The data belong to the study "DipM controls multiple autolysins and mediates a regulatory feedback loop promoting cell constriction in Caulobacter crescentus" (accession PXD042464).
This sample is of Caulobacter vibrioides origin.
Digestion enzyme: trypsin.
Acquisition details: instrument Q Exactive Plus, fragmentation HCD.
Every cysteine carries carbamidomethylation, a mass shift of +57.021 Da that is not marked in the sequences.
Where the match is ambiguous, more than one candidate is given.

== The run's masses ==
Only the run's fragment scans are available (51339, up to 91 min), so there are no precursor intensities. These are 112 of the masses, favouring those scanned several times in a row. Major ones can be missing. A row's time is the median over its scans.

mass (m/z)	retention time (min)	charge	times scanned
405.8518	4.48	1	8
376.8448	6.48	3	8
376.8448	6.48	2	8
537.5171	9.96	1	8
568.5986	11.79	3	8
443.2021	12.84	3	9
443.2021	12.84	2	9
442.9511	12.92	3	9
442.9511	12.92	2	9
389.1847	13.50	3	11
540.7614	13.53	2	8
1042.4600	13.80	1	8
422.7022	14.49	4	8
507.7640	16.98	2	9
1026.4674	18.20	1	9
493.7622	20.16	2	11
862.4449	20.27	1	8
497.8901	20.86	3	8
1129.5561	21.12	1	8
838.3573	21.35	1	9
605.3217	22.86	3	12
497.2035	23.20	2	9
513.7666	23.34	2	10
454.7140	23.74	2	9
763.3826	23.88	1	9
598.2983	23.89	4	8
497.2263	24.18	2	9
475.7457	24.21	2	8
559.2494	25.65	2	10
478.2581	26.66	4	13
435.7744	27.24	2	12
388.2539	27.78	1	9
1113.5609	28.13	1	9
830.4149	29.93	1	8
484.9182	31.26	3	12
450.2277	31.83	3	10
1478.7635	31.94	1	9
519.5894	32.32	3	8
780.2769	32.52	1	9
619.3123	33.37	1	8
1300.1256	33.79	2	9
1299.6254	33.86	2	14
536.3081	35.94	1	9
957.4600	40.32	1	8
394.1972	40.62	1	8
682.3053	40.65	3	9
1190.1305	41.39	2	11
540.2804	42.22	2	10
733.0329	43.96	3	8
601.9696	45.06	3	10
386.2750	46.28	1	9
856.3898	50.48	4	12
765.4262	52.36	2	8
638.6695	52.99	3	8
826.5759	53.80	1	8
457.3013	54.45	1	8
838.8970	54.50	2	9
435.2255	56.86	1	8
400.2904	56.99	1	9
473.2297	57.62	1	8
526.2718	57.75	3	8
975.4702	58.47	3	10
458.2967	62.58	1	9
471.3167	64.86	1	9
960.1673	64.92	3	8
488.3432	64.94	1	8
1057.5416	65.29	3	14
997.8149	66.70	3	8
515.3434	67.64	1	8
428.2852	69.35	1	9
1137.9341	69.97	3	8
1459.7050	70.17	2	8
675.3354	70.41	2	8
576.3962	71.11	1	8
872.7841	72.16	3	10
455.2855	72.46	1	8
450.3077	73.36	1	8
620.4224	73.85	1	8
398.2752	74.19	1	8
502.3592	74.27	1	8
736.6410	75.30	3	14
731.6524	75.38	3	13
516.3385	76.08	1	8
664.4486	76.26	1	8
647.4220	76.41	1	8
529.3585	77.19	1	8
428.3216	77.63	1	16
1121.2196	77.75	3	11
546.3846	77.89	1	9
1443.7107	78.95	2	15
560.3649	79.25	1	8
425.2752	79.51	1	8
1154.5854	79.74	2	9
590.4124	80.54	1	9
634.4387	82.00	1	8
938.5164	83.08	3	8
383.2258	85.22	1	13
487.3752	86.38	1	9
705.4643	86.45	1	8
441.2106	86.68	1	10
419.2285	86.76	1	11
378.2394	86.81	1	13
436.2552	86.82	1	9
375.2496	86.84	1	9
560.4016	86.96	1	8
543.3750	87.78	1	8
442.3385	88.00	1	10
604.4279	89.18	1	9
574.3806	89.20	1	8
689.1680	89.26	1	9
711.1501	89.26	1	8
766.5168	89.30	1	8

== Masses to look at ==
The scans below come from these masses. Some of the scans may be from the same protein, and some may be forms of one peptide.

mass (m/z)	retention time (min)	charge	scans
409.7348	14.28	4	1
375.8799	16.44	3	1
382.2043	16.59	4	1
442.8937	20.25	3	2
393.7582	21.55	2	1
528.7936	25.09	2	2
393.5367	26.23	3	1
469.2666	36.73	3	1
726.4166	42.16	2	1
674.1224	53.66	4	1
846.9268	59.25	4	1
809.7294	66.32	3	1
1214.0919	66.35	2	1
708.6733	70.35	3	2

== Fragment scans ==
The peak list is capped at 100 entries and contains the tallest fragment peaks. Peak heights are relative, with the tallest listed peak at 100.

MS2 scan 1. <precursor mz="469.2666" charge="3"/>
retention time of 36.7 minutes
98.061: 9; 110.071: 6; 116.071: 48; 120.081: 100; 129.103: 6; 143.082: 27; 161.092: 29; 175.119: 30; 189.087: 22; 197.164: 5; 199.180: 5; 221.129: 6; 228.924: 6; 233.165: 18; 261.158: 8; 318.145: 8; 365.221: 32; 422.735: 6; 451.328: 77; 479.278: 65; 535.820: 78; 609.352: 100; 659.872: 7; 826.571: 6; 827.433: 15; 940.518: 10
Fragment matches: {"y1 +R": 175.119, "y6²⁺": 365.221, "y7²⁺ +D": 422.735, "y8²⁺ +I": 479.278, "y9²⁺ +L": 535.820, "y10²⁺ +F": 609.352, "y11²⁺ +T": 659.872, "b2 +ST": 189.087, "y7-NH3": 827.433, "y8-NH3": 940.518, "b3-H2O": 318.145, "a2": 161.092, "internal-FL-CO": 233.165, "internal-FL": 261.158, "F immonium": 120.081}
Top candidate: STFLIDREGVIR (99%)

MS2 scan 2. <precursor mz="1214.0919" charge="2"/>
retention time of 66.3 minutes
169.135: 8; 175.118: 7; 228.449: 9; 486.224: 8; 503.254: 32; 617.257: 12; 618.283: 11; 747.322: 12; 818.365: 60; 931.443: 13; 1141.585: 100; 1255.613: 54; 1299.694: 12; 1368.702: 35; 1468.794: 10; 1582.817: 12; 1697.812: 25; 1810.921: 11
Fragment matches: {"y1 +R": 175.118, "y4 +QAE": 503.254, "y5 +D": 618.283, "y6 +E": 747.322, "y7 +A": 818.365, "y8 +I": 931.443, "y10 +PL": 1141.585, "y11 +N": 1255.613, "y12 +I": 1368.702, "y14 +DV": 1582.817, "y15 +D": 1697.812, "y16 +L": 1810.921, "b6": 617.257, "y4-NH3": 486.224}
Top candidate: IMEGDALDDVINPLIAEDQAER (99%)

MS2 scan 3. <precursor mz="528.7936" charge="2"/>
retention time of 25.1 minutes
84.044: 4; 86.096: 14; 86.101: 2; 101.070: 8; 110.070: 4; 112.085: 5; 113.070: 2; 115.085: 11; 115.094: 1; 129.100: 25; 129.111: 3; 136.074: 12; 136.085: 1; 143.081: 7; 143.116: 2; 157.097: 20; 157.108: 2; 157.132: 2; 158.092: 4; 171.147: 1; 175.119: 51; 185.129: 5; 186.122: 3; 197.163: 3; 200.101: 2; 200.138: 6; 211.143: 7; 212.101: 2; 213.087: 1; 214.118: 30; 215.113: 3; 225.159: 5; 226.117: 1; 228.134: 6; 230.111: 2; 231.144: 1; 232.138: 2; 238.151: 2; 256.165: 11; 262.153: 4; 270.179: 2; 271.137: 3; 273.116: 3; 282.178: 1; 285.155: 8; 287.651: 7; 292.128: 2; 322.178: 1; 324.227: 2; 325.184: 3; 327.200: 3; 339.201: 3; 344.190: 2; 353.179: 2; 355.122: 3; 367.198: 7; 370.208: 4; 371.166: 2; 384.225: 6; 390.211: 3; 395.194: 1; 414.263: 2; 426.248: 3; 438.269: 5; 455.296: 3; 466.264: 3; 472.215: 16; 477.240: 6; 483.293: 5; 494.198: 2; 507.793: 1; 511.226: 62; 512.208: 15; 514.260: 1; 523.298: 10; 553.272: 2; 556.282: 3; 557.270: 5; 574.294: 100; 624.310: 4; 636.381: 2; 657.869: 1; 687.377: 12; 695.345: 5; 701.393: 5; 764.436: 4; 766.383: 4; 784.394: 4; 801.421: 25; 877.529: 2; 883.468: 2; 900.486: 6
Fragment matches: {"y1 +R": 175.119, "y2 +G": 232.138, "y4 +GT": 390.211, "y5 +S": 477.240, "y6 +P": 574.294, "y6²⁺": 287.651, "y7 +L": 687.377, "y7²⁺": 344.190, "y8 +N": 801.421, "y9 +V": 900.486, "b2 +GV": 157.097, "b3 +V": 256.165, "b4 +N": 370.208, "b5 +L": 483.293, "y1-H2O": 157.108, "y1-NH3": 158.092, "y2-NH3": 215.113, "y6-H2O": 556.282, "y6-NH3": 557.270, "y8-NH3": 784.394, "y9-NH3": 883.468, "b3-H2O": 238.151, "b4-NH3": 353.179, "b5-NH3": 466.264, "a2": 129.100, "a5": 455.296, "internal-VN-CO": 186.122, "internal-NL-CO": 200.138, "internal-LP": 211.143, "internal-VN": 214.118, "internal-NL": 228.134, "internal-NLP": 325.184, "internal-VNL": 327.200, "L/I immonium": 86.096, "R-NH3 immonium": 112.085}
Top candidate: GVVNLPSGTGR (99%)
Probable co-eluting peptide: AAQTQAHIQIPPGPR [z=3] - b2 143.081, y4 426.248, y5 523.298, y6 636.381, y7 764.436, y8 877.529

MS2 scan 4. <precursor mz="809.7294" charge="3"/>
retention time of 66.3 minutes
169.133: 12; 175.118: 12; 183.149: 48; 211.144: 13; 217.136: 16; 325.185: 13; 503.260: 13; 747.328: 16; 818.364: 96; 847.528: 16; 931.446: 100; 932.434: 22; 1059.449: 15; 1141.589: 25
Same neutral mass as scan 2, at another charge and at about the same time. Recurring here: scan 2's y1, y4, y6, y7, y8 and y10.
Fragment matches: {"y1 +R": 175.118, "y4 +QAE": 503.260, "y6 +ED": 747.328, "y7 +A": 818.364, "y8 +I": 931.446, "y10 +PL": 1141.589, "b10": 1059.449, "a2": 217.136, "internal-PL-CO": 183.149, "internal-PL": 211.144, "internal-INP": 325.185}
Top candidate: IMEGDALDDVINPLIAEDQAER (90%)

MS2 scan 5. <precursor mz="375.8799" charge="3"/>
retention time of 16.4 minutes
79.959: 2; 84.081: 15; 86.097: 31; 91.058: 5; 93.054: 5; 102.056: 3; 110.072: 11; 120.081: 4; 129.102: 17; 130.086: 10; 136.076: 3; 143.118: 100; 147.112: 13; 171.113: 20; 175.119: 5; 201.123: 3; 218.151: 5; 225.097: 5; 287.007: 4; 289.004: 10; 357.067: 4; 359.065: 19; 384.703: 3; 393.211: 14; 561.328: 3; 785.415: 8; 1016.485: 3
Fragment matches: {"y1 +K": 147.112, "y2 +A": 218.151, "y5 +TEL": 561.328, "y7 +SH": 785.415, "y7²⁺": 393.211, "b2 +AV": 171.113, "y1-H2O": 129.102, "y1-NH3": 130.086, "y2-NH3": 201.123, "a2": 143.118, "internal-SH": 225.097, "K-NH3 immonium": 84.081, "L/I immonium": 86.097, "E immonium": 102.056, "H immonium": 110.072}
Top candidate: AVGISHTELAK (99%)

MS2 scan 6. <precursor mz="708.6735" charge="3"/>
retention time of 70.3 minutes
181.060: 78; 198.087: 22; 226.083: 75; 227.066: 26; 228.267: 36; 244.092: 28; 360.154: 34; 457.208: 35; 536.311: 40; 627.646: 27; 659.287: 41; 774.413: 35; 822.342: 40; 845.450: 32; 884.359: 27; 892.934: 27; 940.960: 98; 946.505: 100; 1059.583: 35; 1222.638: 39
Fragment matches: {"y4": 536.311, "y6 +TH": 774.413, "y7 +A": 845.450, "y8 +T": 946.505, "y9 +I": 1059.583, "y10 +Y": 1222.638, "y16²⁺": 940.960, "y16³⁺": 627.646, "b2 +QD": 244.092, "b2-H2O": 226.083, "b2-NH3": 227.066, "b8-H2O": 884.359, "internal-PFD": 360.154, "internal-DPPF": 457.208, "internal-PPFDMA": 659.287}
Top candidate: QDPPFDMAYITATHFLEK (90%)

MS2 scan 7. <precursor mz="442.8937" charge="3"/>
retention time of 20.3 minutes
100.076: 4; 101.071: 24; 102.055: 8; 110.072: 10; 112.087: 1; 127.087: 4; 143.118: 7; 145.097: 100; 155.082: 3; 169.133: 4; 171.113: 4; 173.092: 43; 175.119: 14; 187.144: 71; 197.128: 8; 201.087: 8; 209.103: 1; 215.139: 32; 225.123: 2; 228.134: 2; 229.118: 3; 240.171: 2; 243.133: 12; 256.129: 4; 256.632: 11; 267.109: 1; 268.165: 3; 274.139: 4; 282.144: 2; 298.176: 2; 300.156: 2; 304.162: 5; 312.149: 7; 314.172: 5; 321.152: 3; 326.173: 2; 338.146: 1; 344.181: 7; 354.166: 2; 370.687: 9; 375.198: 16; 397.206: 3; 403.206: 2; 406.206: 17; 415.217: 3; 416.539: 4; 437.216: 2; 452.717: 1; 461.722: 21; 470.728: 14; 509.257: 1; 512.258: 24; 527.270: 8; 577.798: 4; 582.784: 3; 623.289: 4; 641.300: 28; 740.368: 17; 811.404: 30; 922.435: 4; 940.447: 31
Fragment matches: {"y1 +R": 175.119, "y2 +E": 304.162, "y3 +A": 375.198, "y4 +H": 512.258, "y4²⁺": 256.632, "y5 +E": 641.300, "y5²⁺": 321.152, "y6 +V": 740.368, "y6²⁺": 370.687, "y7 +A": 811.404, "y7²⁺": 406.206, "y8 +E": 940.447, "y8²⁺": 470.728, "y9²⁺ +L": 527.270, "y10²⁺ +T": 577.798, "b2 +TA": 173.092, "b3 +T": 274.139, "y5-H2O": 623.289, "y5-H2O²⁺": 312.149, "y8-H2O": 922.435, "y8-H2O²⁺": 461.722, "b2-H2O": 155.082, "b3-H2O": 256.129, "a2": 145.097, "precursor-NH3³⁺": 437.216, "internal-AV-CO": 143.118, "internal-AV": 171.113, "internal-TL-CO": 187.144, "internal-TL-H2O": 197.128, "internal-EA": 201.087, "internal-HA": 209.103, "internal-TL": 215.139, "internal-LE-H2O": 225.123, "internal-VE": 229.118, "internal-LE": 243.133, "internal-EH": 267.109, "internal-EAV-H2O": 282.144, "internal-EAV": 300.156, "internal-LEA": 314.172, "internal-TLE-H2O": 326.173, "internal-EHA": 338.146, "internal-TLE": 344.181, "internal-ATLE": 415.217, "E immonium": 102.055, "H immonium": 110.072, "R-NH3 immonium": 112.087}
Top candidate: TATLEAVEHAER (99%)

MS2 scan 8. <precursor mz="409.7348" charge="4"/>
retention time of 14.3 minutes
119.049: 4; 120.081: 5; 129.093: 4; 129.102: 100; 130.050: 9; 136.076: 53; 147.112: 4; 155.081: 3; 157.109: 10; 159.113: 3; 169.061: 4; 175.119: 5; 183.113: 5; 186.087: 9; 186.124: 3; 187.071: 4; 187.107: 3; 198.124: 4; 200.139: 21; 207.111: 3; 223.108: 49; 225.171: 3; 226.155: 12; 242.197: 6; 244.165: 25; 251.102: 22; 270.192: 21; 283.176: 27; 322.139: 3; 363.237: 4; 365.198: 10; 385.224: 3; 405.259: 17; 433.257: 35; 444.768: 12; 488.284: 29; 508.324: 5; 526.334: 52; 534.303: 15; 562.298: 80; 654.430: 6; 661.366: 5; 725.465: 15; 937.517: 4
Fragment matches: {"y1 +K": 147.112, "y2 +P": 244.165, "y5 +PGK": 526.334, "y6 +K": 654.430, "y7 +A": 725.465, "y7²⁺": 363.237, "y8²⁺ +Y": 444.768, "y9²⁺ +S": 488.284, "b2 +RL": 270.192, "b3 +Y": 433.257, "b4 +E": 562.298, "b5 +V": 661.366, "y1-H2O": 129.102, "y2-H2O": 226.155, "a2": 242.197, "a3": 405.259, "a4": 534.303, "internal-PG": 155.081, "internal-VS-CO": 159.113, "internal-GK": 186.124, "internal-VS": 187.107, "internal-AK": 200.139, "internal-SY-CO": 223.108, "internal-SY": 251.102, "internal-KPG": 283.176, "internal-SYA": 322.139, "Y immonium": 136.076}
Top candidate: RLYEVSYAKPGKPK (99%)

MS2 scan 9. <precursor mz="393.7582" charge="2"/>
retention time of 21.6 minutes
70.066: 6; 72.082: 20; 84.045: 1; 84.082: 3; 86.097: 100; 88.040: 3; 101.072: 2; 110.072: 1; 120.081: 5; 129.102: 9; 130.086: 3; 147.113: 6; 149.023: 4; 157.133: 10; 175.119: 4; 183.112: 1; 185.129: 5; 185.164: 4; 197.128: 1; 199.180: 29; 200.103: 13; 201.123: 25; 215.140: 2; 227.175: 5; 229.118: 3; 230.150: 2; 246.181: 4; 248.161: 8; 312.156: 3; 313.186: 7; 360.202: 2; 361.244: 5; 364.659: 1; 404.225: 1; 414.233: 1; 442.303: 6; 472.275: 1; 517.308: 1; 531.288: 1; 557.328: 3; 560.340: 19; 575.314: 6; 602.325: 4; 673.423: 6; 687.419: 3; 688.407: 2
Fragment matches: {"y1 +K": 147.113, "y2 +T": 248.161, "y3 +I": 361.244, "y5 +AQ": 560.340, "y6 +I": 673.423, "b2 +LI": 227.175, "y1-H2O": 129.102, "y1-NH3": 130.086, "y2-H2O": 230.150, "y4-NH3": 472.275, "a2": 199.180, "internal-IA-CO": 157.133, "internal-IA": 185.129, "internal-IT-H2O": 197.128, "internal-AQ": 200.103, "internal-IT": 215.140, "internal-IAQ": 313.186, "internal-AQIT": 414.233, "Q-NH3 immonium": 84.045, "K-NH3 immonium": 84.082, "L/I immonium": 86.097, "Q immonium": 101.072}
Top candidate: LIAQITK (98%)

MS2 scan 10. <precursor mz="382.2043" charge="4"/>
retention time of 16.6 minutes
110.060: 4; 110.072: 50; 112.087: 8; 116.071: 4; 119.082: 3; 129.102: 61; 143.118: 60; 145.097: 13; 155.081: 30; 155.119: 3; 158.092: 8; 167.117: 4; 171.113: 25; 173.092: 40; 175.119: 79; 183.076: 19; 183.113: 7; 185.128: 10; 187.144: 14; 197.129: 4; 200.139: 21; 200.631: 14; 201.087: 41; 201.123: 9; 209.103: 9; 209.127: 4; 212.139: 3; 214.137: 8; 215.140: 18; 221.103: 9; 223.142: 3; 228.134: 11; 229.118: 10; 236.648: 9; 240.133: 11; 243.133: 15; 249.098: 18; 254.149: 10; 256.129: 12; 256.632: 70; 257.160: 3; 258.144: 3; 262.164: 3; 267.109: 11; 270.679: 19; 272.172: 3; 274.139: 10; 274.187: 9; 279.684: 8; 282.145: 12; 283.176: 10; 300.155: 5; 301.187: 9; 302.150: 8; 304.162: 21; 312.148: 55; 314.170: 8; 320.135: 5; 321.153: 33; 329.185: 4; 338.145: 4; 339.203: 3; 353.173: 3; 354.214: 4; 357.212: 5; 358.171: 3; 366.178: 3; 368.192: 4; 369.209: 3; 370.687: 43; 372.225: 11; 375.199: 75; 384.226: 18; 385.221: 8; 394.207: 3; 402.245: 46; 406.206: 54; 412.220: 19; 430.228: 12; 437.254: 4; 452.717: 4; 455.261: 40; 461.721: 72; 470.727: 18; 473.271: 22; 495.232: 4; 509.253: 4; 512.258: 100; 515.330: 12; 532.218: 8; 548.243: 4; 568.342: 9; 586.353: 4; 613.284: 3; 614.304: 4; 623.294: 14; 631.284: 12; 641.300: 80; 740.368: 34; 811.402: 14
Relative to scan 7, the neutral mass is about 199.13 Da heavier. Recurring here: scan 7's y4²⁺, y5, y5²⁺, y6, y6²⁺, y7, y7²⁺ and y8²⁺. Shifted by that mass: scan 7's b2 to 372.225 (b4 here), b3 to 473.271 (b5 here).
Fragment matches: {"y1 +R": 175.119, "y2 +E": 304.162, "y3 +A": 375.199, "y4 +H": 512.258, "y4²⁺": 256.632, "y5 +E": 641.300, "y5²⁺": 321.153, "y6 +V": 740.368, "y6²⁺": 370.687, "y7 +A": 811.402, "y7²⁺": 406.206, "y8²⁺ +E": 470.727, "b2 +AK": 200.139, "b3 +T": 301.187, "b4 +A": 372.225, "b5 +T": 473.271, "b6 +L": 586.353, "y1-NH3": 158.092, "y3-NH3": 358.171, "y4-NH3": 495.232, "y5-H2O": 623.294, "y5-H2O²⁺": 312.148, "y8-H2O²⁺": 461.721, "b2-NH3": 183.113, "b3-H2O": 283.176, "b4-H2O": 354.214, "b5-H2O": 455.261, "b5-H2O²⁺": 228.134, "b6-H2O": 568.342, "internal-AV-CO": 143.118, "internal-TA-CO": 145.097, "internal-TA-H2O": 155.081, "internal-AV": 171.113, "internal-TA": 173.092, "internal-EA-H2O": 183.076, "internal-TL-CO": 187.144, "internal-TL-H2O": 197.129, "internal-EA": 201.087, "internal-VE-CO": 201.123, "internal-HA": 209.103, "internal-TL": 215.140, "internal-VE": 229.118, "internal-LE": 243.133, "internal-EH-H2O": 249.098, "internal-TAT-H2O": 256.129, "internal-EH": 267.109, "internal-TAT": 274.139, "internal-EAV-H2O": 282.145, "internal-EAV": 300.155, "internal-LEA": 314.170, "internal-EHA-H2O": 320.135, "internal-EHA": 338.145, "internal-VEH": 366.178, "H immonium": 110.072, "R-NH3 immonium": 112.087}
Top candidate: AKTATLEAVEHAER (99%)

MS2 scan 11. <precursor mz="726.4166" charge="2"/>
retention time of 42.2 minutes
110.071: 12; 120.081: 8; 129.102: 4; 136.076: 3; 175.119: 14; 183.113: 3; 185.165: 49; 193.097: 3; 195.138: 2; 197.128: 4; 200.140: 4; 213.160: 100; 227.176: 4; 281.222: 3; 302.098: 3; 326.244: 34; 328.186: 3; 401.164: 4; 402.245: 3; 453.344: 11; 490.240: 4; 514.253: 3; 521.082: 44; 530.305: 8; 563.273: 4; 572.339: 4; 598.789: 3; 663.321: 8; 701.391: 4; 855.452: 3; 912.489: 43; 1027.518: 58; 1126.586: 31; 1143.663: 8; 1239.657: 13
Fragment matches: {"y1 +R": 175.119, "y3 +IN": 402.245, "y5 +GA": 530.305, "y9": 912.489, "y10 +D": 1027.518, "y11 +V": 1126.586, "y12 +L": 1239.657, "b2 +VL": 213.160, "b3 +L": 326.244, "a2": 185.165, "internal-PV": 197.128, "internal-LL": 227.176, "internal-DGE": 302.098, "internal-LVD": 328.186, "internal-VDGE": 401.164}
Top candidate: VLLVDGEPVGAINR (99%)

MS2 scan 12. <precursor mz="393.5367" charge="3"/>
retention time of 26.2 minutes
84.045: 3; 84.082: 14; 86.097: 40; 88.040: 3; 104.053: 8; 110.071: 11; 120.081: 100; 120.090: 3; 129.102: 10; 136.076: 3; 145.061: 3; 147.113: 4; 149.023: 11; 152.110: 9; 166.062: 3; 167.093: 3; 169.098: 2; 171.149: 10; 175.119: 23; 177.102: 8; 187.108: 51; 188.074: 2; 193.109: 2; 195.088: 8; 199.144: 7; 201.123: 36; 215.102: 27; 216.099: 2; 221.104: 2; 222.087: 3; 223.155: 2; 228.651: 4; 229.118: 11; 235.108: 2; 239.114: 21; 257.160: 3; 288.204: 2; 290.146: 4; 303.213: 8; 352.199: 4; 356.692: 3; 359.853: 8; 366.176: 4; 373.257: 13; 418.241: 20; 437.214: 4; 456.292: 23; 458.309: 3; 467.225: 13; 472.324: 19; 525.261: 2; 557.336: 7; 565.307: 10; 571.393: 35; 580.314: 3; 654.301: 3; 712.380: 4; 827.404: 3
Fragment matches: {"y1 +K": 147.113, "y2 +R": 303.213, "y2²⁺": 152.110, "y3 +D": 418.241, "y4 +F": 565.307, "y5 +F": 712.380, "y5²⁺": 356.692, "y6 +D": 827.404, "y8³⁺ +HL": 359.853, "b2 +TH": 239.114, "b3 +L": 352.199, "b4 +D": 467.225, "y1-H2O": 129.102, "b2-H2O": 221.104, "internal-HLD": 366.176, "K-NH3 immonium": 84.082, "L/I immonium": 86.097, "D immonium": 88.040, "H immonium": 110.071, "F immonium": 120.081}
Top candidate: THLDFFDRK (99%)

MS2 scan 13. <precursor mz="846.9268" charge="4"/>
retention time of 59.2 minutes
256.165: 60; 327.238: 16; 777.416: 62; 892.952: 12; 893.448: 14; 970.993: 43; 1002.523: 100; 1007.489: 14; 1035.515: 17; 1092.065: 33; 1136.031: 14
Fragment matches: {"y7": 777.416, "y9 +PQ": 1002.523, "b16²⁺": 1007.489}
Top candidate: WIEENKLAEGHPYWPYAANLPQPEFGSLK (60%)

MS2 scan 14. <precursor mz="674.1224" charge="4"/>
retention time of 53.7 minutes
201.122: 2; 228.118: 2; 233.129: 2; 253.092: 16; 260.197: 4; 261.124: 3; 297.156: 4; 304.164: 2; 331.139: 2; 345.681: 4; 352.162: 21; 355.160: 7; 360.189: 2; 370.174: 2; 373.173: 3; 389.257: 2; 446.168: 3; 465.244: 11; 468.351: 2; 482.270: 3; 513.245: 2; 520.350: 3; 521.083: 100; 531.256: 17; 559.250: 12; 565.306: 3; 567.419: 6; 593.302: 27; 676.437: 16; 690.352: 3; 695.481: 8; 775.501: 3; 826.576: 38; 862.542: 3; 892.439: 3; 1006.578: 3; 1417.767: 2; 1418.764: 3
Fragment matches: {"y2 +IK": 260.197, "y4 +FI": 520.350, "y6 +GV": 676.437, "y7 +V": 775.501, "y8 +S": 862.542, "y14": 1417.767, "b2 +DH": 253.092, "b3 +V": 352.162, "b4 +L": 465.244, "b4²⁺": 233.129, "b5 +Q": 593.302, "b5²⁺": 297.156, "b6 +P": 690.352, "b6²⁺": 345.681, "a5": 565.306, "internal-GVF": 304.164, "internal-PYV": 360.189, "y14 isotope": 1418.764}
Top candidate: DHVLQPPYVVKPNAEGSSVGVFIIK (99%)

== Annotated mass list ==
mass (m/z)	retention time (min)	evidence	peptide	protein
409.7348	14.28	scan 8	RLYEVSYAKPGKPK	Xaa-pro dipeptidyl-peptidase (A0A0H3CBJ5)
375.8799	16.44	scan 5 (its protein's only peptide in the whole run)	AVGISHTELAK	Short-chain acyl-CoA hydrolase (A0A0H3CC32) (rests on one peptide)
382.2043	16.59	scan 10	AKTATLEAVEHAER	DUF883 domain-containing protein (A0A0H3CC69)
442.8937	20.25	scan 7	TATLEAVEHAER	DUF883 domain-containing protein (A0A0H3CC69)
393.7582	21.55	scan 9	LIAQITK	Xaa-pro dipeptidyl-peptidase (A0A0H3CBJ5)
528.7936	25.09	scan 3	GVVNLPSGTGR	rplA
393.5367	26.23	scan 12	THLDFFDRK	Xaa-pro dipeptidyl-peptidase (A0A0H3CBJ5)
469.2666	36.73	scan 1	STFLIDREGVIR	thioredoxin-dependent peroxiredoxin (A0A0H3CAR2)
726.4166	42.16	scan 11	VLLVDGEPVGAINR	gshB
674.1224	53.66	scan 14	DHVLQPPYVVKPNAEGSSVGVFIIK	ddl
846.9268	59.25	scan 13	WIEENKLAEGHPYWPYAANLPQPEFGSLK (uncertain)	Xaa-pro dipeptidyl-peptidase (A0A0H3CBJ5), if the peptide is right
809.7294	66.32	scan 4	IMEGDALDDVINPLIAEDQAER	prfA
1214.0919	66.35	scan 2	IMEGDALDDVINPLIAEDQAER	prfA
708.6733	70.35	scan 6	QDPPFDMAYITATHFLEK	gshB

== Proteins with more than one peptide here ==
- Scans 6 and 11: 2 peptides of Glutathione synthetase (gshB, Q9ABS9). These scans cover residues 89-106 and 212-225 of its 317 residues.
- Scans 7 and 10: 2 peptides of DUF883 domain-containing protein (CCNA_03674, A0A0H3CC69). These scans cover residues 14-27 of its 114 residues.
- Scans 8, 9 and 12: 3 peptides of Xaa-pro dipeptidyl-peptidase (CCNA_02237, A0A0H3CBJ5). These scans cover residues 368-374, 405-418 and 726-734 of its 738 residues. Scan 13 may belong here too.